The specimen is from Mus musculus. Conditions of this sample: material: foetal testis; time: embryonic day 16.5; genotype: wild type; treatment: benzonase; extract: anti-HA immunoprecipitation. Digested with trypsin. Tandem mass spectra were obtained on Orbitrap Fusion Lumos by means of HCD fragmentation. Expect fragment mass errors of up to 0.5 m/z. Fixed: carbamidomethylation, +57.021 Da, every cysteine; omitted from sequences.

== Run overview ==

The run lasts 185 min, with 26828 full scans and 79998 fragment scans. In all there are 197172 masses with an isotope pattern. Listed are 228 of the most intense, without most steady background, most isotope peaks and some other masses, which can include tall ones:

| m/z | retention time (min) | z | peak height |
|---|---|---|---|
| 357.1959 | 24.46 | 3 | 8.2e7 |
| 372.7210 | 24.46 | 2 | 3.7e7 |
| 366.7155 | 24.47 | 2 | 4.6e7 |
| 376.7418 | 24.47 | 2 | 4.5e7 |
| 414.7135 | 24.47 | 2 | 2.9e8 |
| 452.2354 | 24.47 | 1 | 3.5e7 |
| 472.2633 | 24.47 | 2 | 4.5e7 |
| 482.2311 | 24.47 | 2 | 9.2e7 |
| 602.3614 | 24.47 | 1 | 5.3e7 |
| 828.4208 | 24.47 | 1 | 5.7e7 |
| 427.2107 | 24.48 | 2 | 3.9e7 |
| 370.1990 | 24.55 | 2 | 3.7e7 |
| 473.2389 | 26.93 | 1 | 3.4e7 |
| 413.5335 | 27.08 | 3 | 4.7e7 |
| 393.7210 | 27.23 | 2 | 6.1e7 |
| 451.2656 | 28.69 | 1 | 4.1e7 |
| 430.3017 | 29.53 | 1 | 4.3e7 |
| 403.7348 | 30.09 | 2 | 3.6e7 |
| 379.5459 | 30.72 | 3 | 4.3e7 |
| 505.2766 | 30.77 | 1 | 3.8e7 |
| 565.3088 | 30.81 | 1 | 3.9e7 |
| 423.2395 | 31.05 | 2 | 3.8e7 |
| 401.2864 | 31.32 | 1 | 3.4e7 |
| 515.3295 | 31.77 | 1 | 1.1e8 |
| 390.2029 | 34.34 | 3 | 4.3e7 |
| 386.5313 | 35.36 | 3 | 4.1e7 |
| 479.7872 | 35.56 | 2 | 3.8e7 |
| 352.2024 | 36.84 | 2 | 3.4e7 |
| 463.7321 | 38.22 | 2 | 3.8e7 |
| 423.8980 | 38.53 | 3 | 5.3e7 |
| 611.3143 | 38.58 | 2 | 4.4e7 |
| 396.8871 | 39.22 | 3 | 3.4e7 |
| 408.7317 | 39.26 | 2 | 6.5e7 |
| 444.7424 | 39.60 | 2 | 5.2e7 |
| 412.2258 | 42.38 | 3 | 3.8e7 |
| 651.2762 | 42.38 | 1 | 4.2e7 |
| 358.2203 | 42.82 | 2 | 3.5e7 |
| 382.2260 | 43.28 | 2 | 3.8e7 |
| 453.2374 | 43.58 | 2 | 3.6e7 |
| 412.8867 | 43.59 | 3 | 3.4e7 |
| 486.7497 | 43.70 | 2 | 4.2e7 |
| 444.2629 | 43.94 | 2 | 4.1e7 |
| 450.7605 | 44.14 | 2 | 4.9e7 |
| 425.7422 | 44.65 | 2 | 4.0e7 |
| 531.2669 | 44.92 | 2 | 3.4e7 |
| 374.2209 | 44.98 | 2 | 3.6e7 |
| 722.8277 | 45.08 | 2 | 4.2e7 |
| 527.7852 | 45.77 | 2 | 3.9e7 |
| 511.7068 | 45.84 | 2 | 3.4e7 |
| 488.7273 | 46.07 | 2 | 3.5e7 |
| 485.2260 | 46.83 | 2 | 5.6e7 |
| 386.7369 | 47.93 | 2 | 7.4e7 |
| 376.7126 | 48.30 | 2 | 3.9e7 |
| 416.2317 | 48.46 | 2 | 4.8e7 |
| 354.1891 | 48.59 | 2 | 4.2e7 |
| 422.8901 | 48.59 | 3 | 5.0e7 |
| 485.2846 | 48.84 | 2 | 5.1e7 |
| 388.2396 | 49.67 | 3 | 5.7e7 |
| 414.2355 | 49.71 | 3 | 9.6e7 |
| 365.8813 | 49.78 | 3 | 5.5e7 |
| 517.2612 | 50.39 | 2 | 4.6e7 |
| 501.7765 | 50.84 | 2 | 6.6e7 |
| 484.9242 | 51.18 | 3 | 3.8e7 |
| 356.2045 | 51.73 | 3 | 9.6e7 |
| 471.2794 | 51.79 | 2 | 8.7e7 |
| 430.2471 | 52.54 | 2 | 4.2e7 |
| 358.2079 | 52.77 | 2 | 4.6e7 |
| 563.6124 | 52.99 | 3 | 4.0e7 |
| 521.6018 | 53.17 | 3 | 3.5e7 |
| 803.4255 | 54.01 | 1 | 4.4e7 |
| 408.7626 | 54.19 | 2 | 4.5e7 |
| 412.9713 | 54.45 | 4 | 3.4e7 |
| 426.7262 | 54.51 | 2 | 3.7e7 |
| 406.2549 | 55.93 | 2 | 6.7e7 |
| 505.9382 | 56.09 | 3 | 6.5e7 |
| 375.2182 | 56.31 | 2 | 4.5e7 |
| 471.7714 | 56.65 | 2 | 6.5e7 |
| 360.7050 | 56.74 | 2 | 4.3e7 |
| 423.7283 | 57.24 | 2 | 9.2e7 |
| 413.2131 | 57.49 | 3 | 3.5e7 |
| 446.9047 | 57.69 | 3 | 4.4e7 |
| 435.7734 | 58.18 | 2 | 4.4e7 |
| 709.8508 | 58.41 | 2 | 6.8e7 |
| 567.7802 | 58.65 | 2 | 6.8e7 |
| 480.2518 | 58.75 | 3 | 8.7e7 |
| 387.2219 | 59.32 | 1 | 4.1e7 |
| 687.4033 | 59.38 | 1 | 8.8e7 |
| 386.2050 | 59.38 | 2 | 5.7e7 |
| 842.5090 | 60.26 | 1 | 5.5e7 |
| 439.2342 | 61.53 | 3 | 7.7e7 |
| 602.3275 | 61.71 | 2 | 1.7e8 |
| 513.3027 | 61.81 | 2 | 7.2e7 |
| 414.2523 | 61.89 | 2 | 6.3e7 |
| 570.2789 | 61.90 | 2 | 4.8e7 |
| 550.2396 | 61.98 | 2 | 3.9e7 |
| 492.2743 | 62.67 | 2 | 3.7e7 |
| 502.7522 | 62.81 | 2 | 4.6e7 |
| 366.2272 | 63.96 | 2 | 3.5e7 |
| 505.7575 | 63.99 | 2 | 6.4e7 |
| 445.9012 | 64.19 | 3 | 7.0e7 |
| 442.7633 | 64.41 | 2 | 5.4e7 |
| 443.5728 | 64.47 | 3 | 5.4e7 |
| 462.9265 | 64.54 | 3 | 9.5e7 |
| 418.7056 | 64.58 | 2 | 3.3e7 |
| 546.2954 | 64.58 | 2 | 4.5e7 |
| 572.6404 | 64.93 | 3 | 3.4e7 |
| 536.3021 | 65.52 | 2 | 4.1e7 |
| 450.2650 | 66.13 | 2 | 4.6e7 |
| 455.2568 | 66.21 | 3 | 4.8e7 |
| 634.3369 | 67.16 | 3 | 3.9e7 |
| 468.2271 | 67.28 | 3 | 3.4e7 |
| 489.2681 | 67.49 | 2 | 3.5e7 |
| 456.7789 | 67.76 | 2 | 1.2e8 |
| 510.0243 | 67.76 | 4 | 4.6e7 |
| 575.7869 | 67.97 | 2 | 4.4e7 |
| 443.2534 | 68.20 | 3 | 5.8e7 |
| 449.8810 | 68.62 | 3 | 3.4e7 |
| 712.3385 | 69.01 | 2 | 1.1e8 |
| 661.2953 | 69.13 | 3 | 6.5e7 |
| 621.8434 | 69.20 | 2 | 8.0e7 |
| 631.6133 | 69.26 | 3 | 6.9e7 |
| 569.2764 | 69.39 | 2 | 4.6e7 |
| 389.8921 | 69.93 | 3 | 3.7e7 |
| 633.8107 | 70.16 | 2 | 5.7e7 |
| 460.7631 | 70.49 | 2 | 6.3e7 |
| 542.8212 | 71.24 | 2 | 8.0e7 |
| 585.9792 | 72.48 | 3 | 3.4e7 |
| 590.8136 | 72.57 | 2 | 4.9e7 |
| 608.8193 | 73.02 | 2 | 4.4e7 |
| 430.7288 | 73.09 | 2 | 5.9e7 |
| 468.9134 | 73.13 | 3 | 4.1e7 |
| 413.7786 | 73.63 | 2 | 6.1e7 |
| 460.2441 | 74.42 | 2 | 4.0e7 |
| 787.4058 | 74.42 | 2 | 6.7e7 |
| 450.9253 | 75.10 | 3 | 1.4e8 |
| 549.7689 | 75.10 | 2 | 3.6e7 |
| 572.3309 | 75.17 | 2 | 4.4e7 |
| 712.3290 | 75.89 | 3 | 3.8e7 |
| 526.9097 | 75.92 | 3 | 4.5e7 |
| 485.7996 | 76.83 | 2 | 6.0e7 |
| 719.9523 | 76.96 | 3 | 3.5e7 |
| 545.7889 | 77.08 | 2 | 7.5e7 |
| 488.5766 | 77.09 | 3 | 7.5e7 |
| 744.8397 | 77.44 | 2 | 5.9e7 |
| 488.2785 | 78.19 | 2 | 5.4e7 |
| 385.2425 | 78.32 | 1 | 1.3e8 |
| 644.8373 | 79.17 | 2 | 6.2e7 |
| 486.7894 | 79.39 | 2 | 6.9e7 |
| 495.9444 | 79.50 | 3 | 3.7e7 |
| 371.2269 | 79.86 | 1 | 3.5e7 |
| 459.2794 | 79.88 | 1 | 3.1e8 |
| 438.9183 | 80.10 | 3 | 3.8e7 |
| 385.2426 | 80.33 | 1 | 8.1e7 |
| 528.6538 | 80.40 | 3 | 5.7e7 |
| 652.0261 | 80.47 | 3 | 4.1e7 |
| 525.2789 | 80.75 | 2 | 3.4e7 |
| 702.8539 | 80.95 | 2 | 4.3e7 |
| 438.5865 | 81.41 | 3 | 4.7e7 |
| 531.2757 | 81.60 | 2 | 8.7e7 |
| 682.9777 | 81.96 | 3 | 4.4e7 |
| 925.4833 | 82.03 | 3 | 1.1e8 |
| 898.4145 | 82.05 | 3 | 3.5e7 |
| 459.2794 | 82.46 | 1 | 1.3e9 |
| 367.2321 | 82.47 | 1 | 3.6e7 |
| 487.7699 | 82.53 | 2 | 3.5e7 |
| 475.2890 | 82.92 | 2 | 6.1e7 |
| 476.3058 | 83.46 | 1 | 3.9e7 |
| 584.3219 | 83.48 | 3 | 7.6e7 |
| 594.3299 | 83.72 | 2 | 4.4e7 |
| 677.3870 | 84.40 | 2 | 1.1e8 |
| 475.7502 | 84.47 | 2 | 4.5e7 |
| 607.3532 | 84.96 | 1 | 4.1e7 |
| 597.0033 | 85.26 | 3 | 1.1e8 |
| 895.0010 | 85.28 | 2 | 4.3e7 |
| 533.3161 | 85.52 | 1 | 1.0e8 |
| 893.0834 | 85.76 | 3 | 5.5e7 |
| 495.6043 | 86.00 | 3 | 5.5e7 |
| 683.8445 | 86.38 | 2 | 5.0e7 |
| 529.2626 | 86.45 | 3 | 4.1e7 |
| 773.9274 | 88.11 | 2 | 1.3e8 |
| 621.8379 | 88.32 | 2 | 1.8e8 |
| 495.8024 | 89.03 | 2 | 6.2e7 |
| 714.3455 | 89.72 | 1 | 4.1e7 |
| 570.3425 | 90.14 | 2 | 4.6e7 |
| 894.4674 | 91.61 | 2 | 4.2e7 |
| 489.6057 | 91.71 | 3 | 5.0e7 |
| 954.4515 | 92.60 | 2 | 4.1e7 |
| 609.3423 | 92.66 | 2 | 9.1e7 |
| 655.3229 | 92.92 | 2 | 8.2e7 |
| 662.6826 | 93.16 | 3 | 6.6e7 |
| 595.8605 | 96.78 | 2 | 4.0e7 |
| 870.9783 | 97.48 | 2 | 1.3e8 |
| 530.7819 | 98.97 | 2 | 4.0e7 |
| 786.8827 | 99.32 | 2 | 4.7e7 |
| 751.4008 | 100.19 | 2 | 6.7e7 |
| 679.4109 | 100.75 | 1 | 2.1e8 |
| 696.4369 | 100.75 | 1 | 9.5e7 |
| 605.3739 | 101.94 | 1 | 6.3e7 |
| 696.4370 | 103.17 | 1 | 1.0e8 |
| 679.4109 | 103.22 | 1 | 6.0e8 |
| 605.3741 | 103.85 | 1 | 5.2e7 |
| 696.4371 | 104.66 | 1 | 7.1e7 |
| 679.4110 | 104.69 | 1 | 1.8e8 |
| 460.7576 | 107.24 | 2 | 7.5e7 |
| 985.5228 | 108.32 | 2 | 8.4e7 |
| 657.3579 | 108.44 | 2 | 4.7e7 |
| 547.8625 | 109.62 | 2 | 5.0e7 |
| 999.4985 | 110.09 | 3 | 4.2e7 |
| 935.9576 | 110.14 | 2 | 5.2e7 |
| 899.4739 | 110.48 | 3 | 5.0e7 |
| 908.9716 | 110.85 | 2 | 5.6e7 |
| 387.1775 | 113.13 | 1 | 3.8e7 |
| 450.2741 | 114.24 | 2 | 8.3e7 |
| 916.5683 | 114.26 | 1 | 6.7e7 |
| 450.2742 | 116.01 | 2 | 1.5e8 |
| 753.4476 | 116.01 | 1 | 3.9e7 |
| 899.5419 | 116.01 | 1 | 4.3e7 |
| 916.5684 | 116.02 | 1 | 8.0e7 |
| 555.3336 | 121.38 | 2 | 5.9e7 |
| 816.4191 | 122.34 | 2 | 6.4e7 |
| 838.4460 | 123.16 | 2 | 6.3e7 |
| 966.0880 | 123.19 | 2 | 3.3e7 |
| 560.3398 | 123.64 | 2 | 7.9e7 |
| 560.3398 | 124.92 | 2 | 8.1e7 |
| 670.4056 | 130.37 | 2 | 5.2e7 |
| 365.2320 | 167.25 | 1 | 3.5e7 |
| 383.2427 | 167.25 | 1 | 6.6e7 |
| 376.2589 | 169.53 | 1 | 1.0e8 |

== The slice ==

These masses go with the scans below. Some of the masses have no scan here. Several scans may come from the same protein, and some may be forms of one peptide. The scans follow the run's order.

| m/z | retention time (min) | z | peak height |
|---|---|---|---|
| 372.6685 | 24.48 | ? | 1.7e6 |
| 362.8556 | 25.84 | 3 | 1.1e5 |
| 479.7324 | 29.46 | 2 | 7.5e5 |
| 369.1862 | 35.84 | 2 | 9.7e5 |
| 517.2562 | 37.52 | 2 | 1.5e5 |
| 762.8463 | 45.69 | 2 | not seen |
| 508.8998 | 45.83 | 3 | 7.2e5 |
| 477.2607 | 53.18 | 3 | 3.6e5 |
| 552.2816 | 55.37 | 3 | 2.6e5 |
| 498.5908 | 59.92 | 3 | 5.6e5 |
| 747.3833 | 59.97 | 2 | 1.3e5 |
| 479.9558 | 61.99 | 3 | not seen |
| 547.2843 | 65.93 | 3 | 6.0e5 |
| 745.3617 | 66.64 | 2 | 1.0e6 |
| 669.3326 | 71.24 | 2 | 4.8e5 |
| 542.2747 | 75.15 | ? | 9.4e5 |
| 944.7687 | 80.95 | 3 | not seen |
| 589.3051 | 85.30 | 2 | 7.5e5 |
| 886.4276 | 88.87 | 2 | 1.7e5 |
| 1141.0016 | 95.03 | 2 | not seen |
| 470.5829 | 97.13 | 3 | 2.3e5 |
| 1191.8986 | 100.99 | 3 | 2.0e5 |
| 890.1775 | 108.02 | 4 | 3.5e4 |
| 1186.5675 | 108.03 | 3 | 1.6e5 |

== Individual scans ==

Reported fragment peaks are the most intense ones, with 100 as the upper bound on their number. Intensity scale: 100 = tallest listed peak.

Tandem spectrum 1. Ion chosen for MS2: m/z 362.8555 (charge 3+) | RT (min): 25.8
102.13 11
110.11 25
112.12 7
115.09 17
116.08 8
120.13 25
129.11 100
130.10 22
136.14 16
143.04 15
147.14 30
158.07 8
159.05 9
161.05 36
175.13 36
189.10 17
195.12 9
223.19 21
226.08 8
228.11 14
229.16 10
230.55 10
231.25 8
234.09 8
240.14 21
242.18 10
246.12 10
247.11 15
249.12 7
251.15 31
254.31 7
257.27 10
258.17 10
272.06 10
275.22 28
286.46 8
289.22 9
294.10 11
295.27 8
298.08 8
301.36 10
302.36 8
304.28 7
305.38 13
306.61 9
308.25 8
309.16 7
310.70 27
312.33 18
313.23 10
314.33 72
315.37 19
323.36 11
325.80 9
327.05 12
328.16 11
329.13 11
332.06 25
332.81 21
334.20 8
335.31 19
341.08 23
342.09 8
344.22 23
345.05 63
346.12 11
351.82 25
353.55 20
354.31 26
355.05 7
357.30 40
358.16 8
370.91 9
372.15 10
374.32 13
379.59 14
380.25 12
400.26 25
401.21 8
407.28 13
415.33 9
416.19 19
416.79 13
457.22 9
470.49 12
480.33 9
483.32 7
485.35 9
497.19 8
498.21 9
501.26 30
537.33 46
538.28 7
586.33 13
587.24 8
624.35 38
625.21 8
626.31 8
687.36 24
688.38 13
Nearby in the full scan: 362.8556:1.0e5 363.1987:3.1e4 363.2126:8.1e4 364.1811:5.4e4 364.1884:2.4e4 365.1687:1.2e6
Fragment matches: y1 147.14, y3 400.26, y4 501.26, y4^2 251.15, y8^2 415.33, b2 258.17, b3 329.13, b5 457.22, b6 586.33, y1-H2O 129.11, y4-H2O 483.32, b2-H2O 240.14, y6^2 or b7^2 344.22, y6 or b7 687.36, y3 isotope 401.21
Peptide call: EQAAGETPRK
How sure: very high, 99%
Source protein: SH2 domain-containing protein 3C (Sh2d3c, Q9QZS8)

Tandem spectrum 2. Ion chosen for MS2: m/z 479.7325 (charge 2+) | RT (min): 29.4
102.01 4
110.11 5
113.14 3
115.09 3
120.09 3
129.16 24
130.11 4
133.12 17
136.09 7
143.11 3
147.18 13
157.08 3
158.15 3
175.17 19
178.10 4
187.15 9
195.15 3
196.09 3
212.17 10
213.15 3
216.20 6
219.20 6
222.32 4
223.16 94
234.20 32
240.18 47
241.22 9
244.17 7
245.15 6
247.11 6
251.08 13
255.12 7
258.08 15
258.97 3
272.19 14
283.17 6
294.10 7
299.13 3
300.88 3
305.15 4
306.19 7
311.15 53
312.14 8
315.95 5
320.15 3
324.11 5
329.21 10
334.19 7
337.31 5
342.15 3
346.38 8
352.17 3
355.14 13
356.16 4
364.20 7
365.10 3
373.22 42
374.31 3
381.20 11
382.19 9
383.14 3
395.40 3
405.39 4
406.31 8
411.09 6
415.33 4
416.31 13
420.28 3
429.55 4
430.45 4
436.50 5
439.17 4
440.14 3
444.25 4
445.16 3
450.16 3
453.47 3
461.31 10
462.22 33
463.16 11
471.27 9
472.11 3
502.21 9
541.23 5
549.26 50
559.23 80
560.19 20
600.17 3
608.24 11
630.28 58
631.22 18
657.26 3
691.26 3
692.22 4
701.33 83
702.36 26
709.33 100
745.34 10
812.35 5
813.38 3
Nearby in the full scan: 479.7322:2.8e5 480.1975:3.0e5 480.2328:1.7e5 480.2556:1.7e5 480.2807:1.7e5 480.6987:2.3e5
Compared with scan 1, this peptide measures about 128.09 Da lighter. Recurring here: that scan's b2 and b3. Moved by the same mass: that scan's y3 to 272.19 (y2 here), y4 to 373.22 (y3 here).
Fragment matches: y1 175.17, y2 272.19, y3 373.22, y4 502.21, y5 559.23, y6 630.28, y7 701.33, b2 258.08, b3 329.21, y1-H2O 157.08, y2-NH3 255.12, y3-H2O 355.14, y5-H2O 541.23, y8-NH3 812.35, b3-H2O 311.15, b5-H2O 439.17, a1 102.01, y3 isotope 374.31, y5 isotope 560.19, y6 isotope 631.22, y7 isotope 702.36, y8-NH3 isotope 813.38
Peptide call: EQAAGETPR
How sure: very high, 99%
Source protein: SH2 domain-containing protein 3C (Sh2d3c, Q9QZS8)

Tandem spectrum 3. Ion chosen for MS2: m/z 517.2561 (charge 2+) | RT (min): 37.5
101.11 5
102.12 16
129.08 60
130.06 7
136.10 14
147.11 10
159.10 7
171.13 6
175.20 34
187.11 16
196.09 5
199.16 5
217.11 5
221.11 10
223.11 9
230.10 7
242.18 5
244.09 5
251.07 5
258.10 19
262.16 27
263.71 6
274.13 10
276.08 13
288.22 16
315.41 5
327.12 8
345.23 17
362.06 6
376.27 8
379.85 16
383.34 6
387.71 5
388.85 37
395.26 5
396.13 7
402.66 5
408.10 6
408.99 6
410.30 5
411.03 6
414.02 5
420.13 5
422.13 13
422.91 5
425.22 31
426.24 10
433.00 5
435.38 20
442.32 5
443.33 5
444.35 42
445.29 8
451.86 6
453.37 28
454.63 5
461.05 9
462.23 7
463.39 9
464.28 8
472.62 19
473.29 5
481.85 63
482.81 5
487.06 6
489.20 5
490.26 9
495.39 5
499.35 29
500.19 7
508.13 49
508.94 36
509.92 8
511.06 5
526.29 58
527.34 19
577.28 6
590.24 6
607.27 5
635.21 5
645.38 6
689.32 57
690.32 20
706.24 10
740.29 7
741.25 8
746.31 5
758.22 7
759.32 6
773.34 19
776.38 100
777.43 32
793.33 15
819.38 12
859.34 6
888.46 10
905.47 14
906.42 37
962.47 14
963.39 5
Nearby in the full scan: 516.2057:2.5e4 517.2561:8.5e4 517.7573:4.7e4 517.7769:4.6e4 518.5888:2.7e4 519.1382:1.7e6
Fragment matches: y1 175.20, y2 288.22, y3 425.22, y4 526.29, y5 689.32, y6 776.38, y6^2 388.85, y7 905.47, y7^2 453.37, y8 962.47, y8^2 481.85, b2 129.08, b3 258.10, b7 746.31, b8 859.34, y6-H2O^2 379.85, b4-H2O 327.12, b5-H2O 490.26, a2 101.11, a3 230.10, y5^2 or b4 345.23, immonium Y 136.10, y3 isotope 426.24, y4 isotope 527.34, y5 isotope 690.32, y6 isotope 777.43, y8 isotope 963.39
Peptide call: AGESYTHIR
How sure: very high, 99%
Source protein: SH2 domain-containing protein 3C (Sh2d3c, Q9QZS8)

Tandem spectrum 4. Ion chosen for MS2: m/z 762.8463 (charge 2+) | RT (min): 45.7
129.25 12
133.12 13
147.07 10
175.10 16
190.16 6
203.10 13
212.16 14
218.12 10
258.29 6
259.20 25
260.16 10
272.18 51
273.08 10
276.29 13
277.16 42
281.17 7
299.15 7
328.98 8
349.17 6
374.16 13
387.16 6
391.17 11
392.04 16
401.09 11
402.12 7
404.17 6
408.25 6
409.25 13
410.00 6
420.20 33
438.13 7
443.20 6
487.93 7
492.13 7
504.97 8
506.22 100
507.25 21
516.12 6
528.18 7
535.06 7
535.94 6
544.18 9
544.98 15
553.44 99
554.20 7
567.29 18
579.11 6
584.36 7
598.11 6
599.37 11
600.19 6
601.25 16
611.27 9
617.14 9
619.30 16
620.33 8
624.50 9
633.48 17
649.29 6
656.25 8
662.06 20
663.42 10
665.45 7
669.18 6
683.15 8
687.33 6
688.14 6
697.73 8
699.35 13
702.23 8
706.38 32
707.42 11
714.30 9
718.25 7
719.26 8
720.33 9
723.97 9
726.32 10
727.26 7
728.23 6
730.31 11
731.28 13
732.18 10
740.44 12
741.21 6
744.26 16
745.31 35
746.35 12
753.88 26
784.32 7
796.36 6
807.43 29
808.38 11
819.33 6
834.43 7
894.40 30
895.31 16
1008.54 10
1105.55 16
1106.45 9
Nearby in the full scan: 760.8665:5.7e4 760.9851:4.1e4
Fragment matches: y2 272.18, y3 409.25, y4 506.22, y5 619.30, y6 706.38, y7 807.43, y7^2 404.17, y8 894.40, y9 1008.54, y10 1105.55, y10^2 553.44, y11^2 633.48, y13^2 719.26, b2 203.10, b4 420.20, b7 718.25, b8 819.33, y3-H2O 391.17, y5-H2O 601.25, y1 or a2 175.10, precursor-H2O^2 753.88, y4 isotope 507.25, y5 isotope 620.33, y6 isotope 707.42, y7 isotope 808.38, y8 isotope 895.31, y10 isotope 1106.45
Peptide call: SDGCPNSTSLPHPR
How sure: very high, 99%
Source protein: SH2 domain-containing protein 3C (Sh2d3c, Q9QZS8)

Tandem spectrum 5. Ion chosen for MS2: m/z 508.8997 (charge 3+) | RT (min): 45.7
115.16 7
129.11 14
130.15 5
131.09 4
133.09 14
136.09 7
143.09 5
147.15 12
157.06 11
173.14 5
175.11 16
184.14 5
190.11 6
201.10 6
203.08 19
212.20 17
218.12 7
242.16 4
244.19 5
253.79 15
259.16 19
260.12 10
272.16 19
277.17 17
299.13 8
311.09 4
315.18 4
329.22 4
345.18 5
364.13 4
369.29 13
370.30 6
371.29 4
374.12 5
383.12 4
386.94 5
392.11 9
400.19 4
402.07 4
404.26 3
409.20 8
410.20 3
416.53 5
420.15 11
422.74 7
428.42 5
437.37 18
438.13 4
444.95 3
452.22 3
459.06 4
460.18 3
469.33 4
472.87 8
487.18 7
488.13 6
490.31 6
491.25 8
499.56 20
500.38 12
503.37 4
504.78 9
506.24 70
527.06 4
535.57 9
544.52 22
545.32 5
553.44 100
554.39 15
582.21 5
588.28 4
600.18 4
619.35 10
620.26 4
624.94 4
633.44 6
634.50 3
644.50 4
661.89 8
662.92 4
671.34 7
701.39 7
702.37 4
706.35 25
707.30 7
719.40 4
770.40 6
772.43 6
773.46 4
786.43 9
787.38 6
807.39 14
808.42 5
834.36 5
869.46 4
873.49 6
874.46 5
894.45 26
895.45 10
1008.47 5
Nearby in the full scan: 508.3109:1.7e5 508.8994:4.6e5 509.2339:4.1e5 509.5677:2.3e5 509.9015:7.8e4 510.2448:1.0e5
The same neutral mass as scan 4, in a different charge state and at about the same time. Shared peaks include that scan's y6, y7, y7^2, y8, y9, y10^2, y11^2 and y13^2.
Fragment matches: y1 175.11, y2 272.16, y3 409.20, y4 506.24, y4^2 253.79, y5 619.35, y6 706.35, y7 807.39, y7^2 404.26, y8 894.45, y9 1008.47, y9^2 504.78, y10^2 553.44, y10^3 369.29, y11^2 633.44, y12^2 661.89, y13^2 719.40, b2 203.08, b4 420.15, b5^2 259.16, y1-H2O 157.06, y10-H2O^2 544.52, b4-H2O 402.07, a4 or y3-NH3 392.11, y5 isotope 620.26, y6 isotope 707.30, y7 isotope 808.42, y8 isotope 895.45
Peptide call: SDGCPNSTSLPHPR
How sure: very high, 99%
Source protein: SH2 domain-containing protein 3C (Sh2d3c, Q9QZS8)

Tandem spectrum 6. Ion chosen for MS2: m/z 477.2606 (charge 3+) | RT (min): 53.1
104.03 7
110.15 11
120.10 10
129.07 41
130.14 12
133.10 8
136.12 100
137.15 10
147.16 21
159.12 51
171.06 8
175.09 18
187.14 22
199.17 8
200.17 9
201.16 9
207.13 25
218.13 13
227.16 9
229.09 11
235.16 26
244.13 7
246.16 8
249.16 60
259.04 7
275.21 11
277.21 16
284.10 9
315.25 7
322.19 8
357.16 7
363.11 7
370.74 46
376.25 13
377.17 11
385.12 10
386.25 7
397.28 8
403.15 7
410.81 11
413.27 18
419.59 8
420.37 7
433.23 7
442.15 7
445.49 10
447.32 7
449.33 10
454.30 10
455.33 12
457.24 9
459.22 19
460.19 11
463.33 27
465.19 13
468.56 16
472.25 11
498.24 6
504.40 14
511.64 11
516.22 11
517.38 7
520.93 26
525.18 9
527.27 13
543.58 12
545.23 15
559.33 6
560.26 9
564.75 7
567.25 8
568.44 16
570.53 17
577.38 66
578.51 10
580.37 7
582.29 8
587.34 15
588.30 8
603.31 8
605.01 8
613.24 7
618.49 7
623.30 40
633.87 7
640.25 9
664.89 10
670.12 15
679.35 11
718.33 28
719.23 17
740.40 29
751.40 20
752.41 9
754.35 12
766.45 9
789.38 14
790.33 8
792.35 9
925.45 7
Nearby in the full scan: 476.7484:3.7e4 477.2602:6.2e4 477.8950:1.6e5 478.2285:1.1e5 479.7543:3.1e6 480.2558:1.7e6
Fragment matches: y1 147.16, y2 284.10, y3 397.28, y3^2 199.17, y6 751.40, y6^2 376.25, y8 925.45, y8^2 463.33, y9^2 520.93, y10^2 577.38, b2 277.21, b6 679.35, y1-H2O 129.07, a2 249.16, immonium H 110.15, immonium Y 136.12, y6 isotope 752.41
Peptide call: YILDSSPEKLHK
How sure: very high, 99%
Source protein: SH2 domain-containing protein 3C (Sh2d3c, Q9QZS8)

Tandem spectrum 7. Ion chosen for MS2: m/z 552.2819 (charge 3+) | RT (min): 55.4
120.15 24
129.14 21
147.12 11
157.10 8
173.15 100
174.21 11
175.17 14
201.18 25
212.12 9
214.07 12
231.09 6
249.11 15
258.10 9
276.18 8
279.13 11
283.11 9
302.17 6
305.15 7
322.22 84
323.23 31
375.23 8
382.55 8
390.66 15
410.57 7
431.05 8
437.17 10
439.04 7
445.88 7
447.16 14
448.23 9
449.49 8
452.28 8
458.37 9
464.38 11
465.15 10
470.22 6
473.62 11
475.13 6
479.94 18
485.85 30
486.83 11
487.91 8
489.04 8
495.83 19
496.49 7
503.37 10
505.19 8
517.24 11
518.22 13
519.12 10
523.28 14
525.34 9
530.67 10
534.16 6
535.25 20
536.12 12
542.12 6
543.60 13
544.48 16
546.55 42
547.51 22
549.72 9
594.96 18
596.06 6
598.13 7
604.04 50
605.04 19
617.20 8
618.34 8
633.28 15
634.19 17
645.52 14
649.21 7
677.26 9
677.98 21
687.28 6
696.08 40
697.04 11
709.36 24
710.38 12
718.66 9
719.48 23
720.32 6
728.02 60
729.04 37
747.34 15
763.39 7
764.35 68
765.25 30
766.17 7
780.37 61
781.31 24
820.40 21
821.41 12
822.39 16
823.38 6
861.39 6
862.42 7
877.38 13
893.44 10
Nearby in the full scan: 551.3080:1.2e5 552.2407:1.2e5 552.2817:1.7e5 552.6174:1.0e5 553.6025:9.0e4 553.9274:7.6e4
Fragment matches: y1 175.17, y2 276.18, y3 375.23, y4 503.37, y5 618.34, y6 719.48, y7 820.40, y9^2 495.83, y11^2 604.04, y13^2 728.02, y13^3 485.85, b2 201.18, b3 302.17, a2 173.15, precursor-H2O^3 546.55, y6 isotope 720.32, y7 isotope 821.41
Peptide call: SITM(+15.99)TDGLTTDKVTR
How sure: very high, 99%
Source protein: SH2 domain-containing protein 3C (Sh2d3c, Q9QZS8)

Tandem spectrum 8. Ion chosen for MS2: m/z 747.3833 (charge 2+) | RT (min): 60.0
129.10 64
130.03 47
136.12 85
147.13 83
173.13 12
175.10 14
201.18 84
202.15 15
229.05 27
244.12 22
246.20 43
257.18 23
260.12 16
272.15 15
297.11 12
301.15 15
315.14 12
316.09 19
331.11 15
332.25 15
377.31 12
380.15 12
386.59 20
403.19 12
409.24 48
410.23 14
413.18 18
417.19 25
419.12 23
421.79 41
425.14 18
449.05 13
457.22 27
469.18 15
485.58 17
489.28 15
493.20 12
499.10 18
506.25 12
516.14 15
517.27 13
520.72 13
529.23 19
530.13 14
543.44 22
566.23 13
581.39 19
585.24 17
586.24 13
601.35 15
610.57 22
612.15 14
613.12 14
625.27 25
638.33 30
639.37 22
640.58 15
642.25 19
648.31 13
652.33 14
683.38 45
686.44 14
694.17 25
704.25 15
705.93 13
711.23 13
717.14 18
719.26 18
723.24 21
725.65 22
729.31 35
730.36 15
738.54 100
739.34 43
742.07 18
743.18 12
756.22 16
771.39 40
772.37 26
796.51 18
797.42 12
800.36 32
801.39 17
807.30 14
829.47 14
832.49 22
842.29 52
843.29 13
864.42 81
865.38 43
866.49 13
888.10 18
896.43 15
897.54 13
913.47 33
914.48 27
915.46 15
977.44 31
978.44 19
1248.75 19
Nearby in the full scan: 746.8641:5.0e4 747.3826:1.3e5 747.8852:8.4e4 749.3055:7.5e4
Fragment matches: y1 147.13, y2 246.20, y3 409.24, y5 581.39, y6 652.33, y7 723.24, b5 529.23, b6 642.25, b7 771.39, b8 842.29, b8^2 421.79, b9 913.47, y4-H2O 506.25, b9-NH3 896.43, a3 301.15, a1 or y1-H2O 129.10, precursor-H2O^2 738.54, immonium Y 136.12, y3 isotope 410.23, b8 isotope 843.29
Peptide call: RTAAELEAAGDYVK
How sure: very high, 99%
Source protein: SH2 domain-containing protein 3C (Sh2d3c, Q9QZS8)

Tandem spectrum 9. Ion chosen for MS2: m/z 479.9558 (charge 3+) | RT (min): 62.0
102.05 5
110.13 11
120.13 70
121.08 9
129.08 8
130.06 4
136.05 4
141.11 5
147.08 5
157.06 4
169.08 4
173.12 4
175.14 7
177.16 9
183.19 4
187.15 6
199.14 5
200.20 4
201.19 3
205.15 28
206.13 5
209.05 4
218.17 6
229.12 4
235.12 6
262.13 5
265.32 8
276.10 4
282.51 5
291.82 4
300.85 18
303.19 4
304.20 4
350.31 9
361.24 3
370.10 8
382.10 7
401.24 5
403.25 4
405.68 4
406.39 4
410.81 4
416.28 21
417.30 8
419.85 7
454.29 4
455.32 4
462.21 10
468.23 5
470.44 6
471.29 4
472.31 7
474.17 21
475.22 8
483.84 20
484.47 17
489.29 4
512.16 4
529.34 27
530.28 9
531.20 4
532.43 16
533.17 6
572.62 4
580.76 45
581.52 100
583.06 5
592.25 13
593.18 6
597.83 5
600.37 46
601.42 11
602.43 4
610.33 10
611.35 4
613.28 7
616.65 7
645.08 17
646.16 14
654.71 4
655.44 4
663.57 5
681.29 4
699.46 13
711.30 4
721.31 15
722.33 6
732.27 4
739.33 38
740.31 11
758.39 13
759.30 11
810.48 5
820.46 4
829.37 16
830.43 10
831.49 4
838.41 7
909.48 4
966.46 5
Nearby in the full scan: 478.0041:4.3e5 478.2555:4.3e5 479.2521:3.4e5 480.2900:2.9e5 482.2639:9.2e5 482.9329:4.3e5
Fragment matches: y1 147.08, y2 303.19, y3 416.28, y4 529.34, y5 600.37, y5^2 300.85, y6 699.46, y6^2 350.31, y10^2 597.83, b5 610.33, b6 739.33, b6^2 370.10, b7 838.41, b8 909.48, y1-H2O 129.08, b3-H2O 382.10, b5-H2O 592.25, b6-H2O 721.31, a1 102.05, precursor-H2O^3 474.17, y3 isotope 417.30, y4 isotope 530.28, b5-H2O isotope 593.18, y5 isotope 601.42, b5 isotope 611.35, b6 isotope 740.31
Peptide call: ENRPLEVALLRK
How sure: very high, 99%
Source protein: SH2 domain-containing protein 3C (Sh2d3c, Q9QZS8)

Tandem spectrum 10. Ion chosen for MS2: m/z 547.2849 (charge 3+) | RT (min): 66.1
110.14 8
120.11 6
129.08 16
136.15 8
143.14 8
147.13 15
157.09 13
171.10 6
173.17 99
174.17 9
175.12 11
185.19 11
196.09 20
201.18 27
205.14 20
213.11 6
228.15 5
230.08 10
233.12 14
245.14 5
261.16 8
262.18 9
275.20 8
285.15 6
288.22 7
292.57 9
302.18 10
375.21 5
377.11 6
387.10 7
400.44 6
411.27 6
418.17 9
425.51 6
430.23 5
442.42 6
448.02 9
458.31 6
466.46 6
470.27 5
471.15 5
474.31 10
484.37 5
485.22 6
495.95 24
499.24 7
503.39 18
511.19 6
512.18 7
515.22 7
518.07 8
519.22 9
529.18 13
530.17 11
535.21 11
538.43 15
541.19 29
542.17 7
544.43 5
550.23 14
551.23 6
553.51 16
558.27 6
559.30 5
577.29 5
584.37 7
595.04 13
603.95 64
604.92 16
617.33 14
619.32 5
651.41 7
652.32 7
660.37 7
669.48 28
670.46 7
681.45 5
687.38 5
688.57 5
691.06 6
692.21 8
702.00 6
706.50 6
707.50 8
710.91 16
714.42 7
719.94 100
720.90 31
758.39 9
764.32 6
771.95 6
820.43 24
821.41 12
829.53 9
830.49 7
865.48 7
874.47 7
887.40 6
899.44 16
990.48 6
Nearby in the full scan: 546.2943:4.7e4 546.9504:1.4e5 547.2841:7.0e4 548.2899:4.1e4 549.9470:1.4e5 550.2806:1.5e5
Fragment matches: y1 175.12, y3 375.21, y4 503.39, y7 820.43, y9 990.48, y9^2 495.95, y10^2 553.51, y11^2 603.95, y12^2 669.48, y13^2 719.94, b2 201.18, b3 302.18, y1-H2O 157.09, a2 173.17, precursor-H2O^3 541.19, y7 isotope 821.41
Peptide call: SITMTDGLTTDKVTR via the M+1 peak
How sure: very high, 99%
Source protein: SH2 domain-containing protein 3C (Sh2d3c, Q9QZS8)

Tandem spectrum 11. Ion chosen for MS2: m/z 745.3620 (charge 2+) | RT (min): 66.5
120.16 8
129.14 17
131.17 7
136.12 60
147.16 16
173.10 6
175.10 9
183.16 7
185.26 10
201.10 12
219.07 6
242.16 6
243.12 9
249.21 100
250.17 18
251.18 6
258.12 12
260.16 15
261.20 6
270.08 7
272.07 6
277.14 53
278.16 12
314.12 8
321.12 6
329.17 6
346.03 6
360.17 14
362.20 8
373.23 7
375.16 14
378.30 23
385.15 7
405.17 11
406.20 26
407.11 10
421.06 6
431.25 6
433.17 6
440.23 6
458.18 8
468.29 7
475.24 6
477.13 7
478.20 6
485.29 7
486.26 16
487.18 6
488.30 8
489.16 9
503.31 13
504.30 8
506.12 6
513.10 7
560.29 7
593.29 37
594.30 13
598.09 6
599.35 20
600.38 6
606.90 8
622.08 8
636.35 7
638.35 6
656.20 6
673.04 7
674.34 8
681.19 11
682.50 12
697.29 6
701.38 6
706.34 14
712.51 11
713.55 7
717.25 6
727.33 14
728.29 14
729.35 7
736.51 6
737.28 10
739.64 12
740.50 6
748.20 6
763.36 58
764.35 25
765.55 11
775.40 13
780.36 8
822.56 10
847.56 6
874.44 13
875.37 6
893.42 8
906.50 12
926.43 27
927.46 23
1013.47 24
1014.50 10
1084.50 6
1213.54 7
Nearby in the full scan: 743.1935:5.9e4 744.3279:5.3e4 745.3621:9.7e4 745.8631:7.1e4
Fragment matches: y1 147.16, y3 321.12, y5 506.12, y6 593.29, y7 706.34, y8 763.36, y9 926.43, y10 1013.47, y12 1213.54, b2 277.14, b3 406.20, b4 477.13, b6 727.33, y1-H2O 129.14, y4-H2O 360.17, y5-H2O 488.30, y5-NH3 489.16, a2 249.21, y4 or a3 378.30, b3 isotope 407.11, y6 isotope 594.30, y8 isotope 764.35, y10 isotope 1014.50
Peptide call: YLEASYGLSQGSSK
How sure: very high, 99%
Source protein: SH2 domain-containing protein 3C (Sh2d3c, Q9QZS8)

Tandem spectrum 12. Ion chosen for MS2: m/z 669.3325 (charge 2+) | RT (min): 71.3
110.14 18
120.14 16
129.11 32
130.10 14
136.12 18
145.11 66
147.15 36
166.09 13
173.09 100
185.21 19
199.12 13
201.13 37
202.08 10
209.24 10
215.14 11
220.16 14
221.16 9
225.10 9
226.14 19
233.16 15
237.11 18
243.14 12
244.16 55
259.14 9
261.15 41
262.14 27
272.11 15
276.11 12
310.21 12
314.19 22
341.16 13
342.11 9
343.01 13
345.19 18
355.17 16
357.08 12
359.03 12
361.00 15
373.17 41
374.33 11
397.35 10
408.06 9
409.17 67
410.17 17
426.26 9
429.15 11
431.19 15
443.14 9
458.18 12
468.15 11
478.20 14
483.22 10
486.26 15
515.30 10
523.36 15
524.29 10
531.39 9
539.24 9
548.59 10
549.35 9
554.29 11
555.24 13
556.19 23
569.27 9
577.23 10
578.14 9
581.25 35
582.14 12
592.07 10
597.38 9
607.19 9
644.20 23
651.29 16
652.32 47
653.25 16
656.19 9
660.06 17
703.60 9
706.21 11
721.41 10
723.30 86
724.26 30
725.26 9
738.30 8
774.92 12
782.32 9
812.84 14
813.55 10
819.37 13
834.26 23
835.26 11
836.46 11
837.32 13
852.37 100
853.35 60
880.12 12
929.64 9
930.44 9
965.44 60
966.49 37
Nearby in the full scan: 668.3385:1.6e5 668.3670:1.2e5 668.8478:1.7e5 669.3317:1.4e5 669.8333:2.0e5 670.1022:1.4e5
Relative to scan 8, this peptide measures about 156.10 Da lighter. Shared peaks include that scan's y1, y3, y5, y6 and y7. Shifted by that mass: that scan's b5 to 373.17 (b4 here), b6 to 486.26 (b5 here).
Fragment matches: y1 147.15, y3 409.17, y4 524.29, y5 581.25, y6 652.32, y7 723.30, y8 852.37, y9 965.44, b2 173.09, b3 244.16, b4 373.17, b5 486.26, y1-H2O 129.11, b3-H2O 226.14, b4-H2O 355.17, b5-H2O 468.15, a2 145.11, a4 345.19, immonium Y 136.12, b4 isotope 374.33, y3 isotope 410.17, y5 isotope 582.14, y6 isotope 653.25, y7 isotope 724.26, y8 isotope 853.35, y9 isotope 966.49
Peptide call: TAAELEAAGDYVK
How sure: very high, 99%
Source protein: SH2 domain-containing protein 3C (Sh2d3c, Q9QZS8)

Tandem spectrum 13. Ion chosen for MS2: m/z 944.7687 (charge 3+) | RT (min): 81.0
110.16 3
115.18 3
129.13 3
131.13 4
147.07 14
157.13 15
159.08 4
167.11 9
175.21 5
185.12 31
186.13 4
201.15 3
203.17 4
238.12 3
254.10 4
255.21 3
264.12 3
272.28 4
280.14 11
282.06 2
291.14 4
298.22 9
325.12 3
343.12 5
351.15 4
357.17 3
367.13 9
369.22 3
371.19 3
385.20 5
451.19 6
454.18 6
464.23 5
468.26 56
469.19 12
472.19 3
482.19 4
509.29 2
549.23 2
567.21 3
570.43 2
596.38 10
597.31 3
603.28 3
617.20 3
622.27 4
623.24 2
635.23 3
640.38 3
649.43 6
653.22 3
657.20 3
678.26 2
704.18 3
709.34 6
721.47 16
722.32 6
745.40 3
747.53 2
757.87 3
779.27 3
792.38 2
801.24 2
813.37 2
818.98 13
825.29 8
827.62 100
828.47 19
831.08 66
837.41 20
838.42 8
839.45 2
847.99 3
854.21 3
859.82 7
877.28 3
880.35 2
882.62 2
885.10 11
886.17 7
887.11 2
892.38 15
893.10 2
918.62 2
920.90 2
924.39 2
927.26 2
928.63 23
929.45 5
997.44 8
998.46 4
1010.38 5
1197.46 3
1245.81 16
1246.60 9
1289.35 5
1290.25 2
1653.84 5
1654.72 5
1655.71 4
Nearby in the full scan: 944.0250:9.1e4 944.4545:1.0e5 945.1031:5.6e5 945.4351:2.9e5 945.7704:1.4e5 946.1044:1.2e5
Fragment matches: y1 175.21, y3 371.19, y4 468.26, y5 596.38, y7 837.41, y8 997.44, y12^2 721.47, y14 1653.84, y14^2 827.62, y15^2 885.10, y16^2 928.63, y22^2 1245.81, y22^3 831.08, y24^3 892.38, b2 159.08, b4 343.12, b7 640.38, y1-H2O 157.13, y4-NH3 451.19, b3-H2O 238.12, b4-H2O 325.12, b6-H2O 509.29, b7-H2O 622.27, a2 131.13, immonium H 110.16, y4 isotope 469.19, y5 isotope 597.31, y7 isotope 838.42
Peptide call: ASPSPSLSSYSDPDSGHYCQLQPPVR
How sure: very high, 99%
Source protein: SH2 domain-containing protein 3C (Sh2d3c, Q9QZS8)

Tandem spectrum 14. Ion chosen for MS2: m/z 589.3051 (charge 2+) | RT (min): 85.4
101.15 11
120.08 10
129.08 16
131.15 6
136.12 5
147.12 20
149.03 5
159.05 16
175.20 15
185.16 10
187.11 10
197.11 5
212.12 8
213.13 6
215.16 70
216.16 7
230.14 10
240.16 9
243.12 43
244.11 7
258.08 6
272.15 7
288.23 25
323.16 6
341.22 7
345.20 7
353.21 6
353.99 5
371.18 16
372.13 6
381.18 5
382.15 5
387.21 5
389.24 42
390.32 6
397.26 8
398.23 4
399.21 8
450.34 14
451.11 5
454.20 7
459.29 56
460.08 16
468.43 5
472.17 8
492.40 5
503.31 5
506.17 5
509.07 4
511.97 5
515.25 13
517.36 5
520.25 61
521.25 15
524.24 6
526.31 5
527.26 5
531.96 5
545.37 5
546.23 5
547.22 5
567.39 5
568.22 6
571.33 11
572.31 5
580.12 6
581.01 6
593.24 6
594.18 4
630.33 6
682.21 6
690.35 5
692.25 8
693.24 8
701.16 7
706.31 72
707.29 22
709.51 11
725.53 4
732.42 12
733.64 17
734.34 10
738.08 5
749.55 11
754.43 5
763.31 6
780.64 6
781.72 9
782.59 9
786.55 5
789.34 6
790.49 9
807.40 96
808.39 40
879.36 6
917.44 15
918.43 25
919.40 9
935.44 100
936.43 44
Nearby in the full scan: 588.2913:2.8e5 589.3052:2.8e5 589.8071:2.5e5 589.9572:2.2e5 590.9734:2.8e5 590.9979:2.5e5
Fragment matches: y1 175.20, y2 288.23, y3 389.24, y4 520.25, y5 706.31, y6 807.40, y7 935.44, b2 243.12, b3 371.18, b4 472.17, b6 789.34, y7-H2O 917.44, y7-NH3 918.43, b3-H2O 353.21, b4-H2O 454.20, a2 215.16, a5 630.33, immonium W 159.05, y3 isotope 390.32, y4 isotope 521.25, y5 isotope 707.29, y6 isotope 808.39, y7-NH3 isotope 919.40, y7 isotope 936.43
Peptide call: LEQTWMTLR
How sure: very high, 99%
Source protein: SH2 domain-containing protein 3C (Sh2d3c, Q9QZS8)

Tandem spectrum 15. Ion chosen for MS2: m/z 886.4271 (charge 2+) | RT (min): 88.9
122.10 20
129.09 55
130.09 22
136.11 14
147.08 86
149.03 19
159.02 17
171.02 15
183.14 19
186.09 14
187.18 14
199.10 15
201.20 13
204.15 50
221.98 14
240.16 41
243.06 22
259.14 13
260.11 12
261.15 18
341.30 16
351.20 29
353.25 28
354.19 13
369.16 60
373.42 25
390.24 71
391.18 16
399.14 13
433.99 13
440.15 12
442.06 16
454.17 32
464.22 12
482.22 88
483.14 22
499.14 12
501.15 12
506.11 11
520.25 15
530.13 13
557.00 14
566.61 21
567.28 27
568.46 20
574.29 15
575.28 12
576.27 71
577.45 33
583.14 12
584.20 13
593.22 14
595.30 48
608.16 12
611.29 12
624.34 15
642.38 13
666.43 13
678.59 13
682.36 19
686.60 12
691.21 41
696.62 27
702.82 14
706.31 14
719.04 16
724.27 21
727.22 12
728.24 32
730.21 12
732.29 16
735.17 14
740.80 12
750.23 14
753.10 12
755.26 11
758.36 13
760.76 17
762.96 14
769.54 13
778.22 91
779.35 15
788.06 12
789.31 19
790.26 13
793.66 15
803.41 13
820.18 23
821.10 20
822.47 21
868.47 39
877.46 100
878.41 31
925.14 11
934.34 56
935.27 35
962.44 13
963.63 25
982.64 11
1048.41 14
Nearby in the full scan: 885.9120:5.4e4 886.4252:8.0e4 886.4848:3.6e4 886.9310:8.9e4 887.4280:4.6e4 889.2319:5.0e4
Fragment matches: y1 147.08, y2 204.15, y3 390.24, y5 576.27, y6 691.21, y7 778.22, y9 934.34, y10 1048.41, b2 240.16, b3 369.16, b4 482.22, b5 595.30, b6 724.27, y1-H2O 129.09, y2-H2O 186.09, b3-H2O 351.20, b4-H2O 464.22, b6-H2O 706.31, immonium W 159.02, y3 isotope 391.18, b4 isotope 483.14, y5 isotope 577.45, y7 isotope 779.35, y9 isotope 935.27
Peptide call: (-17.03)-QKELLENGVSDGEWGK
How sure: very high, 99%
Source protein: SH2 domain-containing protein 3C (Sh2d3c, Q9QZS8)

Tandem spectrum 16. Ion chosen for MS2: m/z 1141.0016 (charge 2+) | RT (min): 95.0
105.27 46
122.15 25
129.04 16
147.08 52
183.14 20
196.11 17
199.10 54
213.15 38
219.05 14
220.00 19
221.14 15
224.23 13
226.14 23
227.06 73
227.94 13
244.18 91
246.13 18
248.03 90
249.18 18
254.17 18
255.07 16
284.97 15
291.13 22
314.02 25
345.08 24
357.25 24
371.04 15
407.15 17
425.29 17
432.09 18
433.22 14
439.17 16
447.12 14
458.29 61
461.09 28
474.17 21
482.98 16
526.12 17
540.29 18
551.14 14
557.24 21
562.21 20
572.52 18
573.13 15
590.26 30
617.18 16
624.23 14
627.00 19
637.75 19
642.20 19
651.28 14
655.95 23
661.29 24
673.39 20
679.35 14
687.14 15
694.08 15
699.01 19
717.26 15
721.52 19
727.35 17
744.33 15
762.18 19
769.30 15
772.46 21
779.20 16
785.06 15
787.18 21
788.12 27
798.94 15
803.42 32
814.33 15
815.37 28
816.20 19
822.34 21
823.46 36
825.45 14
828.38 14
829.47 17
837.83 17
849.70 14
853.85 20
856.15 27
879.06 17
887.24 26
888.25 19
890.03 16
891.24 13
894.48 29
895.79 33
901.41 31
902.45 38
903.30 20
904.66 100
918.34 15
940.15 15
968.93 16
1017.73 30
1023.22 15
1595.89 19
Fragment matches: y1 147.08, y2 244.18, y3 357.25, y4 458.29, y5 557.24, y7 803.42, y8 918.34, y14 1595.89, y16^2 904.66, y17^2 968.93, b2 248.03, b3 345.08, b4 474.17, b7 787.18, y1-H2O 129.04, y2-H2O 226.14, y5-NH3 540.29, y8-NH3 901.41, b7-H2O 769.30, a2 220.00
Peptide call: SCPEPDTFEATQDDMVTLPK
How sure: very high, 99%
Source protein: SH2 domain-containing protein 3C (Sh2d3c, Q9QZS8)

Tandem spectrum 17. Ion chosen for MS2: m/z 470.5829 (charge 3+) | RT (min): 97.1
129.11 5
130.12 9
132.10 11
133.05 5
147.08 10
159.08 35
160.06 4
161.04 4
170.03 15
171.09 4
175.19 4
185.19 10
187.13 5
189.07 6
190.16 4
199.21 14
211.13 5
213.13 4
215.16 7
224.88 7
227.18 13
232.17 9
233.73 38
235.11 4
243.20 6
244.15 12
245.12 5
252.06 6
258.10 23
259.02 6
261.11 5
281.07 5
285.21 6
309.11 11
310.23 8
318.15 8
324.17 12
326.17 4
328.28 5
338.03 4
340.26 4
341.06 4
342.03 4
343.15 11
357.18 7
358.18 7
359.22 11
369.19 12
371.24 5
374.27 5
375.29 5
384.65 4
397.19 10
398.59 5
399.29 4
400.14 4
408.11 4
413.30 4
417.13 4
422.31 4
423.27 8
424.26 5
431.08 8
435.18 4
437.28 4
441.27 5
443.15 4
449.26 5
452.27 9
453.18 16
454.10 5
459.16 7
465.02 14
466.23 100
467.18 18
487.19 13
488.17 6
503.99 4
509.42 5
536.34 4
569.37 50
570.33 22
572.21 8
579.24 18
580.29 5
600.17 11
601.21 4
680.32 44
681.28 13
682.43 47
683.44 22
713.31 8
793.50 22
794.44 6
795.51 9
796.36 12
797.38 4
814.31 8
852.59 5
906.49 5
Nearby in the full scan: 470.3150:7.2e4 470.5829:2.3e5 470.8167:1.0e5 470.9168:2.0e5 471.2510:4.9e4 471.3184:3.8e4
Fragment matches: y1 175.19, y2 232.17, y3 369.19, y3^2 185.19, y4 466.23, y4^2 233.73, y5 579.24, y6 680.32, y7 793.50, y7^2 397.19, y8 906.49, b2 244.15, y4-NH3 449.26, immonium W 159.08, y4 isotope 467.18, y5 isotope 580.29, y6 isotope 681.28, y7 isotope 794.44
Peptide call: WGMELLTLPHGR
How sure: very high, 99%
Source protein: SH2 domain-containing protein 3C (Sh2d3c, Q9QZS8)

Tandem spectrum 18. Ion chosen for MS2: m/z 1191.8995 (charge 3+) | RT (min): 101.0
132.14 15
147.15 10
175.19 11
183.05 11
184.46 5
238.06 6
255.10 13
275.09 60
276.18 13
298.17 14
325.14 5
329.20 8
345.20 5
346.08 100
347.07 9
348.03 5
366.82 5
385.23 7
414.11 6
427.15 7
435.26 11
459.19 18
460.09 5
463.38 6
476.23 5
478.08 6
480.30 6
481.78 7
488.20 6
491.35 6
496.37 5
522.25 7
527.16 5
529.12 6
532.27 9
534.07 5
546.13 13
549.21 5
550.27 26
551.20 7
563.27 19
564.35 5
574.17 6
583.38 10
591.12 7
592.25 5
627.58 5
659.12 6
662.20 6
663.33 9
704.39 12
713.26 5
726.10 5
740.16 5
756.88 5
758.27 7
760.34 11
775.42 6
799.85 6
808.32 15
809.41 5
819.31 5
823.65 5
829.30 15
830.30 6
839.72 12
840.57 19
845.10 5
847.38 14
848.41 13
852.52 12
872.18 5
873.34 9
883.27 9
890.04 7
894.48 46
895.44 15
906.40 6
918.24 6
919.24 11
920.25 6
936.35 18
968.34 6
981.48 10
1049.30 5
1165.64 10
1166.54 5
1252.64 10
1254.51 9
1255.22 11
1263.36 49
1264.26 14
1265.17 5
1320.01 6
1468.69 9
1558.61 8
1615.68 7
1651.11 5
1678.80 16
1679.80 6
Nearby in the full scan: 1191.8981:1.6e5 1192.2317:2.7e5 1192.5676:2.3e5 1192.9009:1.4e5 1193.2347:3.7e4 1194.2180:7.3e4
Fragment matches: y1 175.19, y2 276.18, y4 476.23, y5 563.27, y8 894.48, y9 981.48, y9^2 491.35, y11 1165.64, y11^2 583.38, y12 1252.64, y14 1468.69, y16 1678.80, y17^2 883.27, y24^2 1263.36, y29^2 1558.61, b2 275.09, b3 346.08, b4 459.19, b5 546.13, b7 808.32, b8 936.35, b9 1049.30, b14^2 799.85, b5-NH3 529.12, b8-NH3 919.24, b4 isotope 460.09, y5 isotope 564.35, b7 isotope 809.41, y8 isotope 895.44, b8-NH3 isotope 920.25, y11 isotope 1166.54, y16 isotope 1679.80
Peptide call: NCALSM(+15.99)DQIPDLHSPLSPISESPSSPAYSTVTR
How sure: very high, 99%
Source protein: SH2 domain-containing protein 3C (Sh2d3c, Q9QZS8)

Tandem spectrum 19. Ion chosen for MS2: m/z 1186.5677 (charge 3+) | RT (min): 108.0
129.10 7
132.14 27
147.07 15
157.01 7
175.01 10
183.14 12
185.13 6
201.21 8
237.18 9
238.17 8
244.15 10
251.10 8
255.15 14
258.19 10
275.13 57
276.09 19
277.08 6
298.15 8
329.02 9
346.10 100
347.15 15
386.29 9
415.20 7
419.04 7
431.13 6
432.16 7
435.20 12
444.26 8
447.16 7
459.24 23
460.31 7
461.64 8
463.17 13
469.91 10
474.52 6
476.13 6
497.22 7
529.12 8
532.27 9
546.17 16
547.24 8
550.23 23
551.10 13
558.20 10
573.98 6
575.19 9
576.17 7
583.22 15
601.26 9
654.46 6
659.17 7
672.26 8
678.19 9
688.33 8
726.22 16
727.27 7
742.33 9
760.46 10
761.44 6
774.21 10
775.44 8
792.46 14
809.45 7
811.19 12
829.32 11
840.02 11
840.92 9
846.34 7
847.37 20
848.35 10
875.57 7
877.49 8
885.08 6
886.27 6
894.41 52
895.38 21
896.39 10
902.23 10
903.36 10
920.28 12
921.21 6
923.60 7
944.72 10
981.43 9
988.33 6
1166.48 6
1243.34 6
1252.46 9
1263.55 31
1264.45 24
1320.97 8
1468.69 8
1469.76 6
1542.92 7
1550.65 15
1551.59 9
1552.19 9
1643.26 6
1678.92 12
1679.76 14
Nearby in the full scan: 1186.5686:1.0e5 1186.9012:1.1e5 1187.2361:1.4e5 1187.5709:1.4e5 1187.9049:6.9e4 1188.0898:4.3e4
Compared with scan 18, the neutral mass is about 16.00 Da lighter. Shared peaks include scan 18's y4, y8, y9, y11^2, y12, y14, y16 and y24^2. Moved by the same mass, divided by the ion's charge: that scan's b8 to 920.28, y29^2 to 1550.65.
Fragment matches: y1 175.01, y4 476.13, y6 726.22, y8 894.41, y9 981.43, y11^2 583.22, y12 1252.46, y14 1468.69, y16 1678.92, y16^2 840.02, y24^2 1263.55, y29^2 1550.65, b2 275.13, b3 346.10, b5 546.17, b8 920.28, b15 1679.76, y1-H2O 157.01, y8-NH3 877.49, b3-NH3 329.02, b5-NH3 529.12, b6-H2O 659.17, b7-H2O 774.21, b8-NH3 903.36, y2-H2O or b2-NH3 258.19, b4 or y4-NH3 459.24, b5 isotope 547.24, y6 isotope 727.27, y8 isotope 895.38, b8 isotope 921.21, y14 isotope 1469.76
Peptide call: NCALSMDQIPDLHSPLSPISESPSSPAYSTVTR
How sure: very high, 99%
Source protein: SH2 domain-containing protein 3C (Sh2d3c, Q9QZS8)

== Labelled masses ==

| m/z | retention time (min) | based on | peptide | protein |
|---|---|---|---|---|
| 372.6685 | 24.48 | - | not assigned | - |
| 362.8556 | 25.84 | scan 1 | EQAAGETPRK | Sh2d3c |
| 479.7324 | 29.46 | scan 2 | EQAAGETPR | Sh2d3c |
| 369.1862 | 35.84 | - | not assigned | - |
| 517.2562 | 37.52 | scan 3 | AGESYTHIR | Sh2d3c |
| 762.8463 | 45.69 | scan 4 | SDGCPNSTSLPHPR | Sh2d3c |
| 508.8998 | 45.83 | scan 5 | SDGCPNSTSLPHPR | Sh2d3c |
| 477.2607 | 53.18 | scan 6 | YILDSSPEKLHK | Sh2d3c |
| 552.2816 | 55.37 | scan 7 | SITM(+15.99)TDGLTTDKVTR | Sh2d3c |
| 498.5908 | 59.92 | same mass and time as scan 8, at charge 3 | RTAAELEAAGDYVK | Sh2d3c |
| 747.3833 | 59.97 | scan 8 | RTAAELEAAGDYVK | Sh2d3c |
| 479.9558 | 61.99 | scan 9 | ENRPLEVALLRK | Sh2d3c |
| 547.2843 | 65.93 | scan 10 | SITMTDGLTTDKVTR via the M+1 peak | Sh2d3c |
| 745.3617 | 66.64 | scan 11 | YLEASYGLSQGSSK | Sh2d3c |
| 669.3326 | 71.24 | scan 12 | TAAELEAAGDYVK | Sh2d3c |
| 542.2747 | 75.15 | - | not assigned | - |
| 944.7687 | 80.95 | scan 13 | ASPSPSLSSYSDPDSGHYCQLQPPVR | Sh2d3c |
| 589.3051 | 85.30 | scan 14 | LEQTWMTLR | Sh2d3c |
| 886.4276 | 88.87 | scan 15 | (-17.03)-QKELLENGVSDGEWGK | Sh2d3c |
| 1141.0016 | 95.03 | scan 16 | SCPEPDTFEATQDDMVTLPK | Sh2d3c |
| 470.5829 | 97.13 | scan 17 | WGMELLTLPHGR | Sh2d3c |
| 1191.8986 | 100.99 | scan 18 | NCALSM(+15.99)DQIPDLHSPLSPISESPSSPAYSTVTR | Sh2d3c |
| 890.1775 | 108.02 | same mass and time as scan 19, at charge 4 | NCALSMDQIPDLHSPLSPISESPSSPAYSTVTR | Sh2d3c |
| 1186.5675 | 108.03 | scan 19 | NCALSMDQIPDLHSPLSPISESPSSPAYSTVTR | Sh2d3c |

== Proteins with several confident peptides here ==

- Scans 1, 2, 3, 4, 5, 6, 7, 8, 9, 10, 11, 12, 13, 14, 15, 16, 17, 18 and 19: 16 peptides of SH2 domain-containing protein 3C (Sh2d3c, Q9QZS8). These scans cover residues 43-62, 167-180, 186-197, 269-277, 322-335, 354-382, 387-419, 473-498, 502-511, 519-534, 560-571, 613-624 and 694-702 of its 854 residues.